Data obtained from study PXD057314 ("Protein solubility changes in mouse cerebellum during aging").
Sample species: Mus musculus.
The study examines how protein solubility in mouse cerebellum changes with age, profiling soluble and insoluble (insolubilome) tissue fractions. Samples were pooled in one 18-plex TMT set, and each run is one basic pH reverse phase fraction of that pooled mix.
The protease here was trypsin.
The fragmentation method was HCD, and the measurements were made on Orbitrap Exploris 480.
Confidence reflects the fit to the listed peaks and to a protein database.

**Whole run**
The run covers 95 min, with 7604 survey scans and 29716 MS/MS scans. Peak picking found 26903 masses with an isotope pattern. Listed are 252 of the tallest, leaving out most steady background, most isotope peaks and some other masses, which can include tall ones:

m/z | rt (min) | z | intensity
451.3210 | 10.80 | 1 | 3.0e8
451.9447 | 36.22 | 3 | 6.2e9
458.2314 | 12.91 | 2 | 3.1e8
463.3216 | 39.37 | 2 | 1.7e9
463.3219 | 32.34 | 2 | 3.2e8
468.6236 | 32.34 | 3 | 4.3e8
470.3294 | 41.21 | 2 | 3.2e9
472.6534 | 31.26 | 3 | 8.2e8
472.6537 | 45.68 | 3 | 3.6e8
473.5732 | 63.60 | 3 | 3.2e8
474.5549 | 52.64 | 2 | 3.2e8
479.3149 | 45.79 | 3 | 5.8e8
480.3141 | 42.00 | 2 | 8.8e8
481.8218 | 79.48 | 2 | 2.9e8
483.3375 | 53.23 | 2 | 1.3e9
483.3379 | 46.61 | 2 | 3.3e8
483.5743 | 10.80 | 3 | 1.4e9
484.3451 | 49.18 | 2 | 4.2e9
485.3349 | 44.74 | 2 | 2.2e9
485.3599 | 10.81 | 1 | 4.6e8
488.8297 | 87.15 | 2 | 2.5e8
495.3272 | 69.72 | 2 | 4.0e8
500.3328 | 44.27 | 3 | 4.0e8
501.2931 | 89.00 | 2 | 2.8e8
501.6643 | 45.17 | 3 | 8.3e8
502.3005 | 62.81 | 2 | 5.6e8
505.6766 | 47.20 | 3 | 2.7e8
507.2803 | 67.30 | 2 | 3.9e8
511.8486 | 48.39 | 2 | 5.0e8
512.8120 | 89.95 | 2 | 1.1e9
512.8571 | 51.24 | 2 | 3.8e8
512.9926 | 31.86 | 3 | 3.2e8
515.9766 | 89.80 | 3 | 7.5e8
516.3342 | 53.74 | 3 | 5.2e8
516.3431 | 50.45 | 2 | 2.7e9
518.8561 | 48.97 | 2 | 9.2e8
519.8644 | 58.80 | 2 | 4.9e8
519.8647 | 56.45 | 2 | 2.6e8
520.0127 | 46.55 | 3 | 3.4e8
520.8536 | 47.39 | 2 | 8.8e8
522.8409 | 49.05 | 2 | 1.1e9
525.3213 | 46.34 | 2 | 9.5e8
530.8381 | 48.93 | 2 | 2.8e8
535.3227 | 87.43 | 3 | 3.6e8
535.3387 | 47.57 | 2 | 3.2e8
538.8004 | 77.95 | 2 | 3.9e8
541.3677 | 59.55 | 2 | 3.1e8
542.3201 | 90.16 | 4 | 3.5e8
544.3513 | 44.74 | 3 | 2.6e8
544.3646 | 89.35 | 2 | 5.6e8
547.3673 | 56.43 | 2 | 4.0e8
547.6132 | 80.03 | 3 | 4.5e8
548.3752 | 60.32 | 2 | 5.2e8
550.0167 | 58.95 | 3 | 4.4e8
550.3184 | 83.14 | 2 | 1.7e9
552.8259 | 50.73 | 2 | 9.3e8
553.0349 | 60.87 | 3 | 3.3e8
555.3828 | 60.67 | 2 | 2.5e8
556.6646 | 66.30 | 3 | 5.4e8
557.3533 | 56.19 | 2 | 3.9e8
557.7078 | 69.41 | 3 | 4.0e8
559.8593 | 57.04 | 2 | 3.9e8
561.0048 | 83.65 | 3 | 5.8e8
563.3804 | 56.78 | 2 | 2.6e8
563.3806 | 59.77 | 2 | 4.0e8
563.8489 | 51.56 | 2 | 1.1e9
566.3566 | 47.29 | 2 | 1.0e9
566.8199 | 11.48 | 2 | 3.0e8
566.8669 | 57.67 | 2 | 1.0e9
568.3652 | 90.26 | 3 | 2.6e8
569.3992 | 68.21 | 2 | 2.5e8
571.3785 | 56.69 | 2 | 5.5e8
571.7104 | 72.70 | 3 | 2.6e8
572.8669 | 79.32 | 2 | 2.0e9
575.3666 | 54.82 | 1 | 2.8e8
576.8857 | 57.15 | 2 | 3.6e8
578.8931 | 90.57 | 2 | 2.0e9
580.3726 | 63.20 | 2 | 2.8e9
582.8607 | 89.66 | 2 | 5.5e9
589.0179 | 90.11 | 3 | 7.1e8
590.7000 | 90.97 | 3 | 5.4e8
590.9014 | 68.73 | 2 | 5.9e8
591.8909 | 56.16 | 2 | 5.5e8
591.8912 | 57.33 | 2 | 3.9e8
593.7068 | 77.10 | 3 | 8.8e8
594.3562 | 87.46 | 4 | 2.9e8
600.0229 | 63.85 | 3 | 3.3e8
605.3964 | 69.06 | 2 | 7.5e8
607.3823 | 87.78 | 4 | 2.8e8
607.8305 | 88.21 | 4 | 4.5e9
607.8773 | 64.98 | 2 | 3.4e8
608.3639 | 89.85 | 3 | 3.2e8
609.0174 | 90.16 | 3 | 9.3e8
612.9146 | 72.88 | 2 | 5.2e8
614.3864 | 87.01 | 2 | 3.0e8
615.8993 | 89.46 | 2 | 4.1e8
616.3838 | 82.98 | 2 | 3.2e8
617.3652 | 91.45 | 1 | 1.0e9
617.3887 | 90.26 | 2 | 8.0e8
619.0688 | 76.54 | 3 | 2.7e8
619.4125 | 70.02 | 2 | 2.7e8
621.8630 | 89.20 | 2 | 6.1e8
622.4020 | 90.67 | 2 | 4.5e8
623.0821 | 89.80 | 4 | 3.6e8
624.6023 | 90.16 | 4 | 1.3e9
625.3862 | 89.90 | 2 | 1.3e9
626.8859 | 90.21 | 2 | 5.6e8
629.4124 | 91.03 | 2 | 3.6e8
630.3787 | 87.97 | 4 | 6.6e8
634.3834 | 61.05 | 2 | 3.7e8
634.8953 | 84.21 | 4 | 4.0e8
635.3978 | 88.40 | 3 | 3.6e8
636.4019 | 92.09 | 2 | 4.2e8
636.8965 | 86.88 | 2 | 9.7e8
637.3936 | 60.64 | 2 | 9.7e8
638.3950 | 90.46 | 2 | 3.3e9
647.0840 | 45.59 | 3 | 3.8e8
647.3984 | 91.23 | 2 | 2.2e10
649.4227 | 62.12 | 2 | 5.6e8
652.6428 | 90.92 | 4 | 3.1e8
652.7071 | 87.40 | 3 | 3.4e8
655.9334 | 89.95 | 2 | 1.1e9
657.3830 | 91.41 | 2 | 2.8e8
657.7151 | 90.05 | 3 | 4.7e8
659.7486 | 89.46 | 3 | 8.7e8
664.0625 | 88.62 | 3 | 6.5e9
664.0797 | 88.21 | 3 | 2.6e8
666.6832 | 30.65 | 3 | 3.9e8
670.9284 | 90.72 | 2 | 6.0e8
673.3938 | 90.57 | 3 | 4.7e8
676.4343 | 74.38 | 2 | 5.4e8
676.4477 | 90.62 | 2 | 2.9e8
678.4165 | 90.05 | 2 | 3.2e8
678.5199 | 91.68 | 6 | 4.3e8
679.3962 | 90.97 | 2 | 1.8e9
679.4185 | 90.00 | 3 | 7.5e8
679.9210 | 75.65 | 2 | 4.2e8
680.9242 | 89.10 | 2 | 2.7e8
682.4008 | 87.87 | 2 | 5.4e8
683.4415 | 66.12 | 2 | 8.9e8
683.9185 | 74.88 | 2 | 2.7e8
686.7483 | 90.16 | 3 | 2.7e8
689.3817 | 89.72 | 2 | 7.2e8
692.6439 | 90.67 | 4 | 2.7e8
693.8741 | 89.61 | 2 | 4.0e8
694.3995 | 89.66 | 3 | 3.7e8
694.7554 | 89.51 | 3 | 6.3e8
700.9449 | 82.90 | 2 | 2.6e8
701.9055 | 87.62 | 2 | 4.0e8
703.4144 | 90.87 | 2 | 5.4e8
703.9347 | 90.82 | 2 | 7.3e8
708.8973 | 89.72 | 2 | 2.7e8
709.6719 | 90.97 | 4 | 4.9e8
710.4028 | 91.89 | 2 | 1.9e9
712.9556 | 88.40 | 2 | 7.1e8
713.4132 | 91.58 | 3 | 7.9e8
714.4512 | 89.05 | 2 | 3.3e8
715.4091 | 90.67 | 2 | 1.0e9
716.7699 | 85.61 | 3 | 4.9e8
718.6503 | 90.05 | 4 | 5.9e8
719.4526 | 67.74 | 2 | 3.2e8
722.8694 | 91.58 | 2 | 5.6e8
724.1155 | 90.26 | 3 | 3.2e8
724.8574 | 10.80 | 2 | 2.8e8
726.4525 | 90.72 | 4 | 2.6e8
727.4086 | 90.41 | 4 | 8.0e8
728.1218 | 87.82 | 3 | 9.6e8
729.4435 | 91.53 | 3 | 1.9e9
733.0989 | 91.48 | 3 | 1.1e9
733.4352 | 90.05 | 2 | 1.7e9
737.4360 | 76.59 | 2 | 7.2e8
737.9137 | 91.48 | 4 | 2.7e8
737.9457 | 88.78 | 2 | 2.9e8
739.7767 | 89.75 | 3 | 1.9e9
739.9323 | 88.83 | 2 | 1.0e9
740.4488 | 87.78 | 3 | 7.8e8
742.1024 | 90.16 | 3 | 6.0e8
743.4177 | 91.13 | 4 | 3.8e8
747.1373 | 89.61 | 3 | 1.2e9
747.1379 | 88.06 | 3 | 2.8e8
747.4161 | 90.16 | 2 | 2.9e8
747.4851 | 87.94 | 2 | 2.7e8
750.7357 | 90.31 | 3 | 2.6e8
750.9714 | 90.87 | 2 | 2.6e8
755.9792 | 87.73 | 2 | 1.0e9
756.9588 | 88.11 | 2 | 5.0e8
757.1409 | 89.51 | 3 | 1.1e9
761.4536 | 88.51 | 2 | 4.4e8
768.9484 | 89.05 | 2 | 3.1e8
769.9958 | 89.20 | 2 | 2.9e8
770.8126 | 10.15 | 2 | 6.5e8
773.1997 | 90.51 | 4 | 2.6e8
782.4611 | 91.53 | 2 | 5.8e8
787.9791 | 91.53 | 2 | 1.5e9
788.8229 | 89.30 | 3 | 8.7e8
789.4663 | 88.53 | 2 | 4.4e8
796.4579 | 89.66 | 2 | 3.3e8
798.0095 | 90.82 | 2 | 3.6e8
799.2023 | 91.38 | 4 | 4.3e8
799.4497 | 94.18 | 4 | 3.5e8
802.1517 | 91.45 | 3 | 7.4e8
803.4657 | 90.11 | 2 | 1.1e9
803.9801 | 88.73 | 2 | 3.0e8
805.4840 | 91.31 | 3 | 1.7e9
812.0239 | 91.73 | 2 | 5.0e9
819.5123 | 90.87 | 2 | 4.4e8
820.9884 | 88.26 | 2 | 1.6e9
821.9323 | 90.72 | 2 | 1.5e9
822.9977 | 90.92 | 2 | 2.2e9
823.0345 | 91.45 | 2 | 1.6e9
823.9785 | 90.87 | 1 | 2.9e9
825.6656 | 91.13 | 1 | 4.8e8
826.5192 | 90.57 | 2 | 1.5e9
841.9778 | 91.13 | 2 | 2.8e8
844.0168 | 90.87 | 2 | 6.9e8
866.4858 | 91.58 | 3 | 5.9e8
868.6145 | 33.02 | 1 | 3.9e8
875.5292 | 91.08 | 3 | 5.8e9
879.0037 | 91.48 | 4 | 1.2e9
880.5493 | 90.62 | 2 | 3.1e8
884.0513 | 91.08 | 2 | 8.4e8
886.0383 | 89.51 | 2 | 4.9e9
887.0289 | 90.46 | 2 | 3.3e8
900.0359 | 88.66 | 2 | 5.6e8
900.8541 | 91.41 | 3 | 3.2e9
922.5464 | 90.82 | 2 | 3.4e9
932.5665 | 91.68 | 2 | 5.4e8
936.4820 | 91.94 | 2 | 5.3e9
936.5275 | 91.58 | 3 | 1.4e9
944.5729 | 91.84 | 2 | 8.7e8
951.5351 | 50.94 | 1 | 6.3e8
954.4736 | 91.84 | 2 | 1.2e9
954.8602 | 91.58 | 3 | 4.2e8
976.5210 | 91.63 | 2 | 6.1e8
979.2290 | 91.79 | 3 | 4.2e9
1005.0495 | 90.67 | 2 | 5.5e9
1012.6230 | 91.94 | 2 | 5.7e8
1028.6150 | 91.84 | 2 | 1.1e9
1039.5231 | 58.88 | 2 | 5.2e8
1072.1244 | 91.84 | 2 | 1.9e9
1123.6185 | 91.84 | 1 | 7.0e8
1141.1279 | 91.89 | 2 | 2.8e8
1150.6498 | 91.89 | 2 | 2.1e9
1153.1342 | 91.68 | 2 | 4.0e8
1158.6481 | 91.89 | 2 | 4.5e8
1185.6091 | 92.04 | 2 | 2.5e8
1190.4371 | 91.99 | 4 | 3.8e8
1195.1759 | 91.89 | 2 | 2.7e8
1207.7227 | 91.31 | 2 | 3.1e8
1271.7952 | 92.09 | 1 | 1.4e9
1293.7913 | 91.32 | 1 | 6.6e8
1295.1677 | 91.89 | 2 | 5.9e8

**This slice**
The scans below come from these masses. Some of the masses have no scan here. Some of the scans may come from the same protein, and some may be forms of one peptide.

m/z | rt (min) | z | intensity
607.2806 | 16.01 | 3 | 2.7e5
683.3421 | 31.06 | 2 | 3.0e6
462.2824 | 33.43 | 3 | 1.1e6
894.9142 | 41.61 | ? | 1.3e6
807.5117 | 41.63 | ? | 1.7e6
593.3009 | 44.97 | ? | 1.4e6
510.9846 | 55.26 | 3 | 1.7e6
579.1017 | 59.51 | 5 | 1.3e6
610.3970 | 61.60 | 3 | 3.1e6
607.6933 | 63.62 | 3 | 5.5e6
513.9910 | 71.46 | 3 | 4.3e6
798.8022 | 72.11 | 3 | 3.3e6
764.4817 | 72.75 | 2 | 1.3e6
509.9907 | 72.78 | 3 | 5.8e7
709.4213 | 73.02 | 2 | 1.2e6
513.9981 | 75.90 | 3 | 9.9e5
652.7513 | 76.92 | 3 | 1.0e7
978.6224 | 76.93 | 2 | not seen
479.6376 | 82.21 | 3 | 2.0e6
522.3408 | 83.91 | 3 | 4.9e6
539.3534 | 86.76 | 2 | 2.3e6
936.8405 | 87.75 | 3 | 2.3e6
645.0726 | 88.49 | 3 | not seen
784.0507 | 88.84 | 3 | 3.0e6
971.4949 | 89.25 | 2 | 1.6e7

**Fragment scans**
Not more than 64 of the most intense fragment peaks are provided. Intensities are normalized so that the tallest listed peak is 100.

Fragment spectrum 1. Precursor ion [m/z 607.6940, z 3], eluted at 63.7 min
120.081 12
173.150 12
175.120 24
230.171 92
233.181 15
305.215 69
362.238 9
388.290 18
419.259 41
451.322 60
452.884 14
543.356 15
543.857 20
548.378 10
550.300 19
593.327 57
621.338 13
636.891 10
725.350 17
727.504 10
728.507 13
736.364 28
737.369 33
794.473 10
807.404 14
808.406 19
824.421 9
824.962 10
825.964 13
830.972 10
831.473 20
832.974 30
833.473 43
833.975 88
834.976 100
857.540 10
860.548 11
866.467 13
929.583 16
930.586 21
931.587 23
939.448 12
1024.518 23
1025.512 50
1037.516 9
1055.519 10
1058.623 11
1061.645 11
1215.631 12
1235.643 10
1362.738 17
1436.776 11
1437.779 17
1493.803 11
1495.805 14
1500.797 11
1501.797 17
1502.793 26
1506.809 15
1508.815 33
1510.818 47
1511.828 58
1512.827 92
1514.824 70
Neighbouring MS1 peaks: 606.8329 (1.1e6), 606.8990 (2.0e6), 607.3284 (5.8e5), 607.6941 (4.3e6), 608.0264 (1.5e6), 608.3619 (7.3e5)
Fragment matches: y1 451.32, y4^2 543.36, b1 419.26, b2 550.30, b3 621.34, b4 736.36, b5 807.40, whole tag 305.22, y4^2 M+1 543.86
Potential peptides:
- (tmtpro)-NMADAMK(tmtpro)K(tmtpro)	probable

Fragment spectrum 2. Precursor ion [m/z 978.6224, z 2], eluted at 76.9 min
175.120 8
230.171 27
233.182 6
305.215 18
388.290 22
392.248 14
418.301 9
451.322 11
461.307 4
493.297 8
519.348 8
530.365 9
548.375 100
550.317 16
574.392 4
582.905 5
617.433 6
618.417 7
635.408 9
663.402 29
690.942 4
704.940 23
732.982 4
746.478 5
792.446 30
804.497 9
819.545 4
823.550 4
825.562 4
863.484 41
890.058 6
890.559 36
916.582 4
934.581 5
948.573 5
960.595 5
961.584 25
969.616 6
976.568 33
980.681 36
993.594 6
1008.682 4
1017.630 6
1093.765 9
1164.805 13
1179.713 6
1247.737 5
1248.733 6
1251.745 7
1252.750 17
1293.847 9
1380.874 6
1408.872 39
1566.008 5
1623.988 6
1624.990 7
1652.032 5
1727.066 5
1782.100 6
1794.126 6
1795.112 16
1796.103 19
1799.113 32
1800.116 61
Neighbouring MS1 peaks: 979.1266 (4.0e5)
Fragment matches: y1 451.32, y2 548.38, y3 980.68, y4 1093.77, y5 1164.81, y5^2 582.91, y6 1293.85, b1 392.25, b2 493.30, b3 550.32, b4 663.40, b5 792.45, b6 863.48, b7 976.57, b8 1408.87, b8^2 704.94, y2-H2O 530.37, y5-NH3^2 574.39, a4 635.41, a7 948.57, a8 1380.87, prec-H2O^2 969.62, int(AIK(tmtpro)) 617.43, int(EAIK(tmtpro)) 746.48, whole tag 305.22
Potential peptides:
- (tmtpro)-STGIEAIK(tmtpro)PK(tmtpro)	confident

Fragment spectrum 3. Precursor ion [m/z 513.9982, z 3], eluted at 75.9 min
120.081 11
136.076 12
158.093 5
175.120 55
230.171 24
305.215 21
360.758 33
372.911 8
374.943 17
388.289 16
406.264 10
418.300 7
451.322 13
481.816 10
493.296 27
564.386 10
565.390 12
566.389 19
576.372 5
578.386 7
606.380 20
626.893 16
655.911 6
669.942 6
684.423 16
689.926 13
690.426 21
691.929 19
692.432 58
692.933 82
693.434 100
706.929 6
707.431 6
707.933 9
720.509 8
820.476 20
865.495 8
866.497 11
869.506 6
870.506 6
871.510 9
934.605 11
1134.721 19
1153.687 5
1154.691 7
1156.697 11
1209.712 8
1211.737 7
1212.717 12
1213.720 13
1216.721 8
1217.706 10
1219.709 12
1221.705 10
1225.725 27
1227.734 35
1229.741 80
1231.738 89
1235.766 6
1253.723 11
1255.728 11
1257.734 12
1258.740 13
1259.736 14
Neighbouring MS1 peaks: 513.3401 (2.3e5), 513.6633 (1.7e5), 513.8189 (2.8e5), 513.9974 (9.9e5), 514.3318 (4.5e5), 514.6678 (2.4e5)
Fragment matches: y1 175.12, y3 720.51, y3^2 360.76, y5 934.61, y7 1134.72, b1 406.26, b2 493.30, b3 606.38, b5 820.48, b6^2 626.89, y1-NH3 158.09, a3 578.39, whole tag 305.22
Potential peptides:
- (tmtpro)-TSIVDK(tmtpro)IR	confident

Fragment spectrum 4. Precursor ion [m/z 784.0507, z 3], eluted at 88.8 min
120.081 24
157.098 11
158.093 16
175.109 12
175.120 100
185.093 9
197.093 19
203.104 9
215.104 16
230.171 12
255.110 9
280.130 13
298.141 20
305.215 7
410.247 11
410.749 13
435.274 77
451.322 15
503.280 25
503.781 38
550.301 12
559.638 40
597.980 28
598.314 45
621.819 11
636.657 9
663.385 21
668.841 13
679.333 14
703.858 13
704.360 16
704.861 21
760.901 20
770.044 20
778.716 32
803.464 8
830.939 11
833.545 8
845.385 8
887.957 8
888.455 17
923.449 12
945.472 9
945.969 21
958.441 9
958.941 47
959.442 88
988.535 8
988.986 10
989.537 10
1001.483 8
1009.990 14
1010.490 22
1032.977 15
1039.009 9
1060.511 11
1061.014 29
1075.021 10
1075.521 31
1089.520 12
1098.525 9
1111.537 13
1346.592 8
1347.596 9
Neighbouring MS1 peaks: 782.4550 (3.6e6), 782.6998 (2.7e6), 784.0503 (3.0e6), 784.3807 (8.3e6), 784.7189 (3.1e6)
Fragment matches: y1 175.12, y3 435.27, y4 550.30, y5 663.39, y6^2 410.25, y8^2 503.28, y13^2 703.86, b2 215.10, b18^2 958.44, y1-NH3 158.09, y8-NH3 988.54, b2-H2O 197.09, b3-H2O 298.14, imm. F 120.08, y13^2 M+1 704.36, y13^2 M+2 704.86
Potential peptides:
- (ac)-ATTEDDRLAGSGEGERLDFLR	probable

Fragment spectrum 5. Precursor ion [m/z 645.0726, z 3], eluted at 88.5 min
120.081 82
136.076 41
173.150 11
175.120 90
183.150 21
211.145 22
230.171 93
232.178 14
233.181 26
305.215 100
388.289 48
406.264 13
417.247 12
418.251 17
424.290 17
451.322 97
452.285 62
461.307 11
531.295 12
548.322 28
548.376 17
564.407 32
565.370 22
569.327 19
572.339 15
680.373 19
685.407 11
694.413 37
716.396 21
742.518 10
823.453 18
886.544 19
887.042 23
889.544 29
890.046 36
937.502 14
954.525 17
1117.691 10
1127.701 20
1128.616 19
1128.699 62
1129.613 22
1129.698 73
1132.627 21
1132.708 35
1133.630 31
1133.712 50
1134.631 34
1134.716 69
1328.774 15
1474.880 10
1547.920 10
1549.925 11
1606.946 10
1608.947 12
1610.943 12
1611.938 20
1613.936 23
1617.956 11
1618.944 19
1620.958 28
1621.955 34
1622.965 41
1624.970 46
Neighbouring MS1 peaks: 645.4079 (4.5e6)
Fragment matches: y1 451.32, y2 564.41, b1 452.29, b2 565.37, b3 694.41, b4 823.45, b5 937.50, b6^2 685.41, a1 424.29, imm. F 120.08, whole tag 305.22
Potential peptides:
- (tmtpro)-FLEENK(tmtpro)IK(tmtpro)	probable

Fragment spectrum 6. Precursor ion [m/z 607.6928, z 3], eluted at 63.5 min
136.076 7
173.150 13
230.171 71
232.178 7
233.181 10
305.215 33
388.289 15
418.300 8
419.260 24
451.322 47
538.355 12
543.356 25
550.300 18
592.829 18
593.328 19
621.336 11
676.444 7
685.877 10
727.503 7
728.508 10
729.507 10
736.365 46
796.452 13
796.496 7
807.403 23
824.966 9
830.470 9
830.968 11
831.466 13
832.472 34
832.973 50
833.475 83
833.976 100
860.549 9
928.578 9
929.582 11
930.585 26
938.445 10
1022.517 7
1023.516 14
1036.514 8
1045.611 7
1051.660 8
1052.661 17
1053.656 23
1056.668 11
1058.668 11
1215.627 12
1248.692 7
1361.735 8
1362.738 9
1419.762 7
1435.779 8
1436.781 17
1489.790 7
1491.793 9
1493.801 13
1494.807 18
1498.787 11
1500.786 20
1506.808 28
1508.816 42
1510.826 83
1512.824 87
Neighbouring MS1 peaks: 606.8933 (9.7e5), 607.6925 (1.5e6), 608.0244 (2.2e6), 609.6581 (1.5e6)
The same precursor as scan 1 and at about the same time. The peaks in common include scan 1's b1, b2, b3, b4, b5, y1 and y4^2.
Fragment matches: y1 451.32, y4^2 543.36, b1 419.26, b2 550.30, b3 621.34, b4 736.37, b5 807.40, b6 938.45, b7^2 685.88, whole tag 305.22
Potential peptides:
- (tmtpro)-NMADAMK(tmtpro)K(tmtpro)	confident

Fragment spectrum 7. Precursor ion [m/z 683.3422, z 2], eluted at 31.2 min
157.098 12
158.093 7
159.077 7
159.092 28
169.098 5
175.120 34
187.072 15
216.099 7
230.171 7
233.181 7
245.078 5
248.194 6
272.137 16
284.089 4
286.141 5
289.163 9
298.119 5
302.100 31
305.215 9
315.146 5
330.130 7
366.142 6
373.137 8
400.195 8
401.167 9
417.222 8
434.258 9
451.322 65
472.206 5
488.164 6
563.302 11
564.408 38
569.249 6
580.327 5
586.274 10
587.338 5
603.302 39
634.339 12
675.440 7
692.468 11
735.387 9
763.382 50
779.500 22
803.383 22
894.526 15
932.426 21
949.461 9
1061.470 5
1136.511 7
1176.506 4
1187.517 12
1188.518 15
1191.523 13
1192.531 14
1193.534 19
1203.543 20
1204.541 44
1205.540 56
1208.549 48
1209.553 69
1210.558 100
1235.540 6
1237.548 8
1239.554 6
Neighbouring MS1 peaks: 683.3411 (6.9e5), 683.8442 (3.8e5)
Fragment matches: y1 175.12, y2 289.16, y3 417.22, y4 603.30, y6 803.38, y7 932.43, b1 434.26, b2 563.30, b3 634.34, b4 763.38, b5 949.46, y1-NH3 158.09, y2-NH3 272.14, y3-NH3 400.20, y4-NH3 586.27, a4 735.39, int(EAE) 330.13, imm. W 159.09, whole tag 305.22
Potential peptides:
- (tmtpro)-EEAEWQNR	confident

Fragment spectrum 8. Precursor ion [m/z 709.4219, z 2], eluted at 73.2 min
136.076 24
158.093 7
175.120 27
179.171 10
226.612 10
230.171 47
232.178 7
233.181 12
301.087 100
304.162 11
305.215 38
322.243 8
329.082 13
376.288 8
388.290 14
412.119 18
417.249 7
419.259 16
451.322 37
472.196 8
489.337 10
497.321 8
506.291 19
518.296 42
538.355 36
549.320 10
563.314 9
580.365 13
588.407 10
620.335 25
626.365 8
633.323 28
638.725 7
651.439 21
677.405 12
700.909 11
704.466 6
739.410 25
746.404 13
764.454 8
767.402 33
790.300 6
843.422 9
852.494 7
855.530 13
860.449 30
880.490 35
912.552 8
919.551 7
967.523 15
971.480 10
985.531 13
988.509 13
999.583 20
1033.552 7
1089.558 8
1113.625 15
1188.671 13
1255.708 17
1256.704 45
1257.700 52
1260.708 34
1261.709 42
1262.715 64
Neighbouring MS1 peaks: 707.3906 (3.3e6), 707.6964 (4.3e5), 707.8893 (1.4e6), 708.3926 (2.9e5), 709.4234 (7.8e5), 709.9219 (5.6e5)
Fragment matches: y1 451.32, y2 538.36, y3 651.44, y5 855.53, y6 912.55, y7 999.58, b1 419.26, b2 506.29, b3 563.31, b4 620.34, b5 767.40, b6 880.49, b7 967.52, a5 739.41, a6 852.49, prec-NH3^2 700.91, whole tag 305.22
Potential peptides:
- (tmtpro)-NSGGFLSK(tmtpro)	confident

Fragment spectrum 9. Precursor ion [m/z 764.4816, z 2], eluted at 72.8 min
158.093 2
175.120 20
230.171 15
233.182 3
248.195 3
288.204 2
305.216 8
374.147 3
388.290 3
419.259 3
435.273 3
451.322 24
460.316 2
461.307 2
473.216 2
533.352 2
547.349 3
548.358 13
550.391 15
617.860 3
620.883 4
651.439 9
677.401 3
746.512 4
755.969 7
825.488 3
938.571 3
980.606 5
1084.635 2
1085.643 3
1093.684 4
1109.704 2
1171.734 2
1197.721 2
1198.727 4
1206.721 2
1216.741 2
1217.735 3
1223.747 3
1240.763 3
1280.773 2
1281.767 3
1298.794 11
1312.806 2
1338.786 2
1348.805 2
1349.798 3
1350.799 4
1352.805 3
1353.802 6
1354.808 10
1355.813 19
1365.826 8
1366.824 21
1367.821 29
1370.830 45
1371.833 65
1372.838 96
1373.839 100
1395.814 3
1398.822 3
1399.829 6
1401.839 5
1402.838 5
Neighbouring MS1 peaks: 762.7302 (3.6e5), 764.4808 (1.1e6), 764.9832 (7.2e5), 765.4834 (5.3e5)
Fragment matches: y1 175.12, y2 288.20, y3 435.27, y4 548.36, y5 677.40, y6 1109.70, b1 419.26, b3 980.61, b4 1093.68, b4^2 547.35, b5 1240.76, b5^2 620.88, y1-NH3 158.09, prec-NH3^2 755.97, whole tag 305.22
Potential peptides:
- (tmtpro)-NK(tmtpro)EIFLR	probable

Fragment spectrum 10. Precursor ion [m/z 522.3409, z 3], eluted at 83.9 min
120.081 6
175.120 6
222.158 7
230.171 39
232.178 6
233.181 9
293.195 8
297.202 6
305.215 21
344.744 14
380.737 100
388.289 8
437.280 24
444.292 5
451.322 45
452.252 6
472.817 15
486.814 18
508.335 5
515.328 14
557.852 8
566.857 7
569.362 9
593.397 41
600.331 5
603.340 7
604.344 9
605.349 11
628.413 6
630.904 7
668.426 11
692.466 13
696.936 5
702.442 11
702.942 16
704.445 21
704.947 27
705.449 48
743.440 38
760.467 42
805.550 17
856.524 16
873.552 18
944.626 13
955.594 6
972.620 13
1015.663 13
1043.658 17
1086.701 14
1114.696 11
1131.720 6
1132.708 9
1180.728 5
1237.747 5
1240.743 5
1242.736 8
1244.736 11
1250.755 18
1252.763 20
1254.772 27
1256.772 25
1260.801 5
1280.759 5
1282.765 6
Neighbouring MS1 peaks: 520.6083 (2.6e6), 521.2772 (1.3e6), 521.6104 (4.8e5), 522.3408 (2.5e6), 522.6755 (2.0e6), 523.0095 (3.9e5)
Fragment matches: y1 451.32, y3 593.40, y3^2 297.20, y4 692.47, y5 805.55, b4 760.47, b4^2 380.74, b5 873.55, b5^2 437.28, b6 972.62, b6^2 486.81, b7 1043.66, b8 1114.70, b8^2 557.85, y7-H2O^2 508.34, b2-NH3 515.33, b3-NH3 628.41, b4-NH3 743.44, b5-NH3 856.52, b6-NH3 955.59, a6 944.63, a7 1015.66, a8 1086.70, whole tag 305.22
Potential peptides:
- (tmtpro)-RALDLVAAK(tmtpro)	confident

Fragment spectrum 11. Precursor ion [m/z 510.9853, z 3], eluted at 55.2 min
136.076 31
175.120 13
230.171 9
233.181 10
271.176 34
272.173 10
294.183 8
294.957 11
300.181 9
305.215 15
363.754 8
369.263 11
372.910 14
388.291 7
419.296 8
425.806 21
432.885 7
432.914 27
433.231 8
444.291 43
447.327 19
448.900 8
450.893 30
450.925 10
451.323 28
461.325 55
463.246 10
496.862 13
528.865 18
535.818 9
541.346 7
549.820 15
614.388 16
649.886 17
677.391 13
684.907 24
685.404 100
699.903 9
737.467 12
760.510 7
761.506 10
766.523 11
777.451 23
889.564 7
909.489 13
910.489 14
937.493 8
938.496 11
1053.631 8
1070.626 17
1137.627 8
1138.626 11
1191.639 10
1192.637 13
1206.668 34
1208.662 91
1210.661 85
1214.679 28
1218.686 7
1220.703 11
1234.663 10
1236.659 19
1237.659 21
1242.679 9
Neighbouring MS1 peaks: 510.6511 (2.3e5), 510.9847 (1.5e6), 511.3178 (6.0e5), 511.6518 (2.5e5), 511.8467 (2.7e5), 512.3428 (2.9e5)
Fragment matches: y1 451.32, y2 614.39, y3 777.45, y6 1070.63, y6^2 535.82, b2-NH3 541.35, b2-NH3^2 271.18, b4-NH3 737.47, imm. Y 136.08, whole tag 305.22
Potential peptides:
- (tmtpro)-RPPVYYK(tmtpro)	probable

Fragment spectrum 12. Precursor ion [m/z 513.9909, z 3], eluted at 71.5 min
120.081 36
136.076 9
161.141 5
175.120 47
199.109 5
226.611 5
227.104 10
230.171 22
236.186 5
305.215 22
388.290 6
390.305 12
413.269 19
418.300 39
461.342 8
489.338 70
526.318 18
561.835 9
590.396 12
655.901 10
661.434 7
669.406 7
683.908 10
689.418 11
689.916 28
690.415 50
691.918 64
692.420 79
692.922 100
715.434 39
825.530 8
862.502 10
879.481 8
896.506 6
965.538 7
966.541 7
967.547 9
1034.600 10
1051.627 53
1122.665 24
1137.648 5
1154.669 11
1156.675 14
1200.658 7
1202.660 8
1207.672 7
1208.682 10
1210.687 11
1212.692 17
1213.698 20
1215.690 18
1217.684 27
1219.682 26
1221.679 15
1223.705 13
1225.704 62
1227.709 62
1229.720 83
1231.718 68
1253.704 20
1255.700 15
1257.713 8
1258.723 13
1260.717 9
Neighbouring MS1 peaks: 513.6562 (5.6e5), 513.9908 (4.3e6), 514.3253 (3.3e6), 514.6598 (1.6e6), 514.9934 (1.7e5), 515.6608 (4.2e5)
Fragment matches: y1 175.12, y4 825.53, y4^2 413.27, y6 1051.63, y6^2 526.32, y7 1122.67, y7^2 561.84, b1 418.30, b2 489.34, b4 715.43, b5 862.50, y2-NH3 590.40, y3-NH3 661.43, y6-NH3 1034.60, a1 390.31, a2 461.34, imm. F 120.08, whole tag 305.22
Potential peptides:
- (tmtpro)-LAPEFAK(tmtpro)R	confident

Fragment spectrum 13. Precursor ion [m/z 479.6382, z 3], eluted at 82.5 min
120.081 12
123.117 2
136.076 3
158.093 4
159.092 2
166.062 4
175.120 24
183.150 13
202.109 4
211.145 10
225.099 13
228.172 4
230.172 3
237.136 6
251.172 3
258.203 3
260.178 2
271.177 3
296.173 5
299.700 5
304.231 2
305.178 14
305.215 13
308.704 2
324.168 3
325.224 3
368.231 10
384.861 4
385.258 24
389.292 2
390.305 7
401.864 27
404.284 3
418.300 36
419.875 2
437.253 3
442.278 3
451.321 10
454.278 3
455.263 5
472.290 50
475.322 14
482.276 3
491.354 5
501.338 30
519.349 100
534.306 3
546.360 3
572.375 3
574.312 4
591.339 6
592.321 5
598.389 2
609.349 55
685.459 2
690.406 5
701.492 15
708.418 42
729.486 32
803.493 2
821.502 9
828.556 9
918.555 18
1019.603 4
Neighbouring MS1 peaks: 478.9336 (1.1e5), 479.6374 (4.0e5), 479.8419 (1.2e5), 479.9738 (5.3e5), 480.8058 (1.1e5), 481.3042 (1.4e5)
Fragment matches: y1 175.12, y3 385.26, y4 472.29, y5 609.35, y5^2 305.18, y6 708.42, y7 821.50, y8 918.56, y9 1019.60, b1 418.30, b2 519.35, b4 729.49, b5 828.56, y1-NH3 158.09, y2-NH3 271.18, y3-NH3 368.23, y4-H2O 454.28, y4-NH3 455.26, y5-H2O 591.34, y5-NH3 592.32, y5-H2O^2 296.17, y6-H2O 690.41, y7-H2O 803.49, b2-H2O 501.34, b3-H2O 598.39, a1 390.31, a2 491.35, a4 701.49, int(PI-CO) 183.15, int(PI) 211.15, int(HS) 225.10, int(VH) 237.14, int(VHS) 324.17, int(IVHS) 437.25, int(PIVHS) 534.31, whole tag 305.22
Potential peptides:
- (tmtpro)-LTPIVHSPLR	confident

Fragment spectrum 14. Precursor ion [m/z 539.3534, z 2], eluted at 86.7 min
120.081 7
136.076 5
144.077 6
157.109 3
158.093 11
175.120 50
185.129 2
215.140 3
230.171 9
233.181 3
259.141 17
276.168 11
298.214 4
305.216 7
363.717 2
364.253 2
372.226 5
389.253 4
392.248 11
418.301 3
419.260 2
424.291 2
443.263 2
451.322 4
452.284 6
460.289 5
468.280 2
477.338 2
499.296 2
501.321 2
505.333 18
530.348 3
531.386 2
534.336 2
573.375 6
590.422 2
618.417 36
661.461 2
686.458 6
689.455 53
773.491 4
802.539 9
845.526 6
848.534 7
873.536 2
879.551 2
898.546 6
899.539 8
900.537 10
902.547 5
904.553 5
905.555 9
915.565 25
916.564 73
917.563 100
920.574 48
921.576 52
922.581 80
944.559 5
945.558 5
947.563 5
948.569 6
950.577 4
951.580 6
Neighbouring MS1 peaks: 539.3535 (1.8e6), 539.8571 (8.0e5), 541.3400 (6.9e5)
Fragment matches: y1 175.12, y2 276.17, y3 389.25, y4 460.29, y5 573.38, y6 686.46, b1 392.25, b2 505.33, b3 618.42, b4 689.46, b5 802.54, y1-H2O 157.11, y1-NH3 158.09, y2-NH3 259.14, y3-NH3 372.23, y4-NH3 443.26, a1 364.25, a2 477.34, a3 590.42, a4 661.46, prec-H2O^2 530.35, int(LLA) 298.21, whole tag 305.22
Potential peptides:
- (tmtpro)-SLLALTR	unlikely
- (tmtpro)-SLLAITR	unlikely
- (tmtpro)-SLIALTR	unlikely
Mass alone cannot separate the I and L versions.

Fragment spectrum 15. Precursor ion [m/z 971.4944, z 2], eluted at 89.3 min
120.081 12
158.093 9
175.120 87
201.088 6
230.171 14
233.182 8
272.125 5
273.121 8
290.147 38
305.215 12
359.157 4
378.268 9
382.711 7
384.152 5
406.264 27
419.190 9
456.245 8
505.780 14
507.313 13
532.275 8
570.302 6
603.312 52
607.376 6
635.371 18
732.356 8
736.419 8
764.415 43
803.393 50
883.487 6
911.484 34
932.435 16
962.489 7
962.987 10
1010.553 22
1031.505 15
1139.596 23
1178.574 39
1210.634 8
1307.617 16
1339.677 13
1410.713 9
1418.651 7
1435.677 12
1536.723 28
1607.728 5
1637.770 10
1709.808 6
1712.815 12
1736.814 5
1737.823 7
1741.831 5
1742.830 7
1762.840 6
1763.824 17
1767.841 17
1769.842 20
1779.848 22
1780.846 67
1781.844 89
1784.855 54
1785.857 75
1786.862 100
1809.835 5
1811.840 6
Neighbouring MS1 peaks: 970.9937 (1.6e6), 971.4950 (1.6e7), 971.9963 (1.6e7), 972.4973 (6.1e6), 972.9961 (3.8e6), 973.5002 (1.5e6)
Fragment matches: y1 175.12, y2 290.15, y3 419.19, y4 532.28, y5 603.31, y6 732.36, y7 803.39, y8 932.44, y9 1031.51, y10 1178.57, y11 1307.62, y12 1435.68, y13 1536.72, b1 406.26, b2 507.31, b3 635.37, b4 764.42, b5 911.48, b6 1010.55, b7 1139.60, b8 1210.63, b9 1339.68, b10 1410.71, y1-NH3 158.09, y2-NH3 273.12, y12-NH3 1418.65, a1 378.27, a3 607.38, a4 736.42, a5 883.49, prec-H2O^2 962.49, prec-NH3^2 962.99, int(EA) 201.09, int(AEA) 272.13, int(TQE) 359.16, imm. F 120.08, whole tag 305.22
Potential peptides:
- (tmtpro)-TTQEFVEAEAIEDR	confident

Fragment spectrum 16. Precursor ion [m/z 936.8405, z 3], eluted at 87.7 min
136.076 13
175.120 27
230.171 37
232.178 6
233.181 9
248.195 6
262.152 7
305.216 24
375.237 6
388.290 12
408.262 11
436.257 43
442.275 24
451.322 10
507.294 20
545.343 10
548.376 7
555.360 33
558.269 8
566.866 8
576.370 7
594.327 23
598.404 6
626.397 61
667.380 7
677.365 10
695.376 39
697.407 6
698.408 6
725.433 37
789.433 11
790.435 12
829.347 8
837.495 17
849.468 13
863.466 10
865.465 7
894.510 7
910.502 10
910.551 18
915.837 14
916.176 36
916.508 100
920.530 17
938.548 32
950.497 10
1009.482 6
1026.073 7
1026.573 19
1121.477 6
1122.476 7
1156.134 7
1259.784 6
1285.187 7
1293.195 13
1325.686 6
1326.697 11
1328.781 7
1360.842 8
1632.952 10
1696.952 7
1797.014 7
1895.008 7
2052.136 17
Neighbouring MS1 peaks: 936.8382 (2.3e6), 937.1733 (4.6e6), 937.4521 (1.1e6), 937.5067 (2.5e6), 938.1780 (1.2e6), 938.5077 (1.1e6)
Fragment matches: y1 175.12, y2 262.15, y3 375.24, y5 545.34, y7 789.43, b1 436.26, b2 507.29, b3 594.33, b4 695.38, b6 863.47, b7 950.50, y7-CH4SO 725.43, b4-H2O 677.37, a1 408.26, a4 667.38, imm. Y 136.08, whole tag 305.22
Potential peptides:
- (tmtpro)-MASTPASYGNTTTK(tmtpro)PM(ox)GLLSR	confident

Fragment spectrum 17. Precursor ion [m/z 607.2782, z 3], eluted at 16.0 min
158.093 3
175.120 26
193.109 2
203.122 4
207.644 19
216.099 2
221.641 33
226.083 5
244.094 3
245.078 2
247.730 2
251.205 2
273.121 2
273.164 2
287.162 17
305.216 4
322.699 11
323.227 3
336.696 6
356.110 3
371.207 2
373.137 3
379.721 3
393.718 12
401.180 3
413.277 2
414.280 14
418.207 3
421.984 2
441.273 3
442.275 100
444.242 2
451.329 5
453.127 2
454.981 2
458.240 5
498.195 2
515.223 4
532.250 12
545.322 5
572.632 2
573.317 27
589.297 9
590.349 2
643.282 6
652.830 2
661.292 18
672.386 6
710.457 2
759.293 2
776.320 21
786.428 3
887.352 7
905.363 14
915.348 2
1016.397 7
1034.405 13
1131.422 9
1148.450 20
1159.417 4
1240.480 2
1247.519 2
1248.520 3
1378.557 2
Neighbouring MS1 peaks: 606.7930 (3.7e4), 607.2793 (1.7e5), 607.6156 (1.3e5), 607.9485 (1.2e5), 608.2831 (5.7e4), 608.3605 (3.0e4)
Fragment matches: y1 175.12, y3 418.21, y4 532.25, y5 661.29, y6 776.32, y7 905.36, y8 1034.41, y9 1148.45, y10 1247.52, y11 1378.56, b1 442.28, b1^2 221.64, b2 573.32, b2^2 287.16, b3 672.39, b3^2 336.70, b4 786.43, b4^2 393.72, b5^2 458.24, y1-NH3 158.09, y2-NH3 273.12, y3-NH3 401.18, y4-NH3 515.22, y5-H2O 643.28, y6-NH3 759.29, y7-H2O 887.35, y8-H2O 1016.40, y9-NH3 1131.42, a1 414.28, a2 545.32, int(NE-CO) 216.10, int(NE-H2O) 226.08, int(NE) 244.09, int(ED) 245.08, int(NEE) 373.14, whole tag 305.22, y10 M+1 1248.52
Potential peptides:
- (tmtpro)-HMVNEEDENQDR	probable

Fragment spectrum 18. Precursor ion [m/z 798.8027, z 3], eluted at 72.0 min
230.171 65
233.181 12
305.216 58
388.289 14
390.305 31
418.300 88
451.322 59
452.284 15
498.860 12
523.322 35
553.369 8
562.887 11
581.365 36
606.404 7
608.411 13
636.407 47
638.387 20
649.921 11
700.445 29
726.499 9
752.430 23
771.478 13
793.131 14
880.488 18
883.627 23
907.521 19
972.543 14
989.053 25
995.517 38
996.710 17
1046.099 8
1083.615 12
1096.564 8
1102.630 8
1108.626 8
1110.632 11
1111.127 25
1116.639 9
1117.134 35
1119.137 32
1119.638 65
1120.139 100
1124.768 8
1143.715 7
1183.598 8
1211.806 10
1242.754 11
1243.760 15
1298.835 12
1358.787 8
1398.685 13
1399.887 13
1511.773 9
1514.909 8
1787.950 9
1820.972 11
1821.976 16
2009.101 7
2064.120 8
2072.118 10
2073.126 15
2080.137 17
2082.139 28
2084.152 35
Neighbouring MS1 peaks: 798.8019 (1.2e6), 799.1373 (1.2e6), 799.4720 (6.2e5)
Fragment matches: y1 451.32, y2 883.63, y3 996.71, y3^2 498.86, y4 1124.77, y4^2 562.89, y5 1211.81, y5^2 606.40, y6 1298.84, y6^2 649.92, y7 1399.89, y7^2 700.45, y8 1514.91, y11^2 907.52, y12^2 989.05, b1 418.30, b2 581.37, b3 638.39, b4 752.43, b5 880.49, b6 995.52, b7 1096.56, b8 1183.60, b10 1398.69, b11 1511.77, b12^2 972.54, a1 390.31, a2 553.37, prec-NH3^3 793.13, whole tag 305.22
Potential peptides:
- (tmtpro)-IYGNQDTSSQLK(tmtpro)K(tmtpro)	confident

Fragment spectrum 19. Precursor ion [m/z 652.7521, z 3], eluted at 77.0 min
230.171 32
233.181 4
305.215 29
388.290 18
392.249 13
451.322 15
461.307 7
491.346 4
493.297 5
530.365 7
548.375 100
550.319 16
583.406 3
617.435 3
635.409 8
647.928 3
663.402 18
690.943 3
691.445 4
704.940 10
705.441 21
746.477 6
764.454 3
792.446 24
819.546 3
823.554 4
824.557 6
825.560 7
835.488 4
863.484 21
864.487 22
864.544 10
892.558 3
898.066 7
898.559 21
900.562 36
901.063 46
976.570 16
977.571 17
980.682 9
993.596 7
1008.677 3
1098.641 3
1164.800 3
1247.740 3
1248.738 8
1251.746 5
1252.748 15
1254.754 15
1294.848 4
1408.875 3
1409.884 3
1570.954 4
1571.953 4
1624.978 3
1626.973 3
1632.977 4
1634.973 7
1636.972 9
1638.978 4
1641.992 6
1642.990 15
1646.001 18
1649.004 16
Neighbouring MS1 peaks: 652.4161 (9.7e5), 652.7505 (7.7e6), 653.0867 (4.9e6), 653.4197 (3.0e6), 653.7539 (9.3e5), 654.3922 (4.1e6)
Same neutral mass as scan 2, at another charge and at about the same time. Shared peaks include scan 2's b6, b7, b8, b8^2, y1, y2, y3 and y5.
Fragment matches: y1 451.32, y2 548.38, y3 980.68, y5 1164.80, b1 392.25, b2 493.30, b3 550.32, b4 663.40, b5 792.45, b6 863.48, b7 976.57, b8 1408.88, b8^2 704.94, y2-H2O 530.37, a4 635.41, a5 764.45, a6 835.49, int(AIK(tmtpro)) 617.44, int(EAIK(tmtpro)) 746.48, whole tag 305.22, b6 M+1 864.49, b7 M+1 977.57, b8 M+1 1409.88
Potential peptides:
- (tmtpro)-STGIEAIK(tmtpro)PK(tmtpro)	confident

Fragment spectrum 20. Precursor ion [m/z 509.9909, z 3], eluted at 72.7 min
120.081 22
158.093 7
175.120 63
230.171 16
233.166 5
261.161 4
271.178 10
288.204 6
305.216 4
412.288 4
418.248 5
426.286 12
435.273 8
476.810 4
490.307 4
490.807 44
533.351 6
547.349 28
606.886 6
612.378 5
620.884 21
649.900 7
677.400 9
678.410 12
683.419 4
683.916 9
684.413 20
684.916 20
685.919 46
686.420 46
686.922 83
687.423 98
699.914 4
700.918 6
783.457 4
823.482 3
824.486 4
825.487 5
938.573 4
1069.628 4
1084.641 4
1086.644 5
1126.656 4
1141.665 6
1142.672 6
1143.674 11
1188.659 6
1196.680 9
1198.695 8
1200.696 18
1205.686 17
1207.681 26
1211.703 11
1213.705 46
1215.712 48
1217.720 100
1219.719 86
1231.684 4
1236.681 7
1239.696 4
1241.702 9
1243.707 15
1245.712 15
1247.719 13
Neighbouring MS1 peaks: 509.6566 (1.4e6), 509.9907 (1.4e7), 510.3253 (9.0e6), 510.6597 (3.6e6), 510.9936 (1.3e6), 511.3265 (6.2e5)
The same neutral mass as scan 9, in a different charge state and at about the same time. Recurring here: that scan's b4^2, b5^2, y1, y2, y3 and y5.
Fragment matches: y1 175.12, y2 288.20, y3 435.27, y5 677.40, b2^2 426.29, b3^2 490.81, b4^2 547.35, b5^2 620.88, y1-NH3 158.09, y2-NH3 271.18, y3-NH3 418.25, imm. F 120.08, whole tag 305.22
Potential peptides:
- (tmtpro)-NK(tmtpro)EIFLR	probable

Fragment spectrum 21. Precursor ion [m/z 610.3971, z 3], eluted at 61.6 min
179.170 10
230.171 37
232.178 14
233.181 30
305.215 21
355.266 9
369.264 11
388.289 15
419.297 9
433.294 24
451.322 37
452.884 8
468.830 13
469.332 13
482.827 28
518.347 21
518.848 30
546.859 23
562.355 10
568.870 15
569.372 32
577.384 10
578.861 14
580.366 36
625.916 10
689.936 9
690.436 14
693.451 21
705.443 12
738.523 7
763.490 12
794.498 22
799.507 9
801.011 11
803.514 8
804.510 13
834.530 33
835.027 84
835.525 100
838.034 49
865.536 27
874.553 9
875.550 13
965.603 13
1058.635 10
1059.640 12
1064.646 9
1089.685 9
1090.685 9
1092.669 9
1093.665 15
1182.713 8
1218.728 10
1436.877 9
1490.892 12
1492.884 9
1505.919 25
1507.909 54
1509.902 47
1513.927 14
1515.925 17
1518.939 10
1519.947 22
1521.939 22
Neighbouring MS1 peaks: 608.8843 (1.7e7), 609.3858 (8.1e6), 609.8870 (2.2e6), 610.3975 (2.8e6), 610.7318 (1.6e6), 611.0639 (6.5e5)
Fragment matches: y1 451.32, y2 580.37, y3 693.45, y4 794.50, y5 865.54, y7 1092.67, b1^2 369.26, b2^2 433.29, b3^2 482.83, b4^2 518.35, b5^2 568.87, b7^2 689.94, y2-H2O 562.36, whole tag 305.22, b7^2 M+1 690.44
Potential peptides:
- (tmtpro)-K(tmtpro)QVATIEK(tmtpro)	confident

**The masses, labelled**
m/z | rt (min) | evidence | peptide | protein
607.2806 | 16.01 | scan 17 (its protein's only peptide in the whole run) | (tmtpro)-HMVNEEDENQDR | Nexn (rests on one peptide)
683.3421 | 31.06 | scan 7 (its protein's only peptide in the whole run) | (tmtpro)-EEAEWQNR | Lrsam1 (rests on one peptide)
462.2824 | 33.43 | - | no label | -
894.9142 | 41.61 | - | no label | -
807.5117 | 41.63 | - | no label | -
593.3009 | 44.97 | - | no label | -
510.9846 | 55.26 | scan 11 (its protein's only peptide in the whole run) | (tmtpro)-RPPVYYK(tmtpro) | Brd1 (rests on one peptide)
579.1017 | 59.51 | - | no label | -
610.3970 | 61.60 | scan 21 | (tmtpro)-K(tmtpro)QVATIEK(tmtpro) | Taok3
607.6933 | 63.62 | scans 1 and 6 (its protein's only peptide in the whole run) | (tmtpro)-NMADAMK(tmtpro)K(tmtpro) | Acly (rests on one peptide)
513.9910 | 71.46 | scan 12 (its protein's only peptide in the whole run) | (tmtpro)-LAPEFAK(tmtpro)R | Prdx6 (rests on one peptide)
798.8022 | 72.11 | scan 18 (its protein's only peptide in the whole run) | (tmtpro)-IYGNQDTSSQLK(tmtpro)K(tmtpro) | Itih2 (rests on one peptide)
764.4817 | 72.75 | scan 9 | (tmtpro)-NK(tmtpro)EIFLR | Hsp90aa1 (or a close relative)
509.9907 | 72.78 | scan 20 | (tmtpro)-NK(tmtpro)EIFLR | Hsp90aa1 (or a close relative)
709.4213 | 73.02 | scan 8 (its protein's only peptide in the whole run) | (tmtpro)-NSGGFLSK(tmtpro) | Esyt2 (rests on one peptide)
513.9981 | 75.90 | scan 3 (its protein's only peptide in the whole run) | (tmtpro)-TSIVDK(tmtpro)IR | Trappc10 (rests on one peptide)
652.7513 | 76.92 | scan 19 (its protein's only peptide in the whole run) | (tmtpro)-STGIEAIK(tmtpro)PK(tmtpro) | Cfh (rests on one peptide)
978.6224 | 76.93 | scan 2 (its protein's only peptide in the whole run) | (tmtpro)-STGIEAIK(tmtpro)PK(tmtpro) | Cfh (rests on one peptide)
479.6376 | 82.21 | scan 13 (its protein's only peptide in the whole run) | (tmtpro)-LTPIVHSPLR | Ppp1r13b (rests on one peptide)
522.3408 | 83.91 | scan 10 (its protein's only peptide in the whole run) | (tmtpro)-RALDLVAAK(tmtpro) | Psmd3 (rests on one peptide)
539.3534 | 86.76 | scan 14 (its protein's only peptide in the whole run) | (tmtpro)-SLLALTR (I or L uncertain) | Mtbp (or a close relative) (rests on one peptide)
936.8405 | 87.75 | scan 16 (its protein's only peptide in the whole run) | (tmtpro)-MASTPASYGNTTTK(tmtpro)PM(ox)GLLSR | Scfd1 (rests on one peptide)
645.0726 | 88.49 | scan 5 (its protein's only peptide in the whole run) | (tmtpro)-FLEENK(tmtpro)IK(tmtpro) | Arfip2 (rests on one peptide)
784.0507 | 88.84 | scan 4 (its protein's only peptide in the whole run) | (ac)-ATTEDDRLAGSGEGERLDFLR | Pggt1b (rests on one peptide)
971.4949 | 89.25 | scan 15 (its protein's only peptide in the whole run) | (tmtpro)-TTQEFVEAEAIEDR | Sltm (rests on one peptide)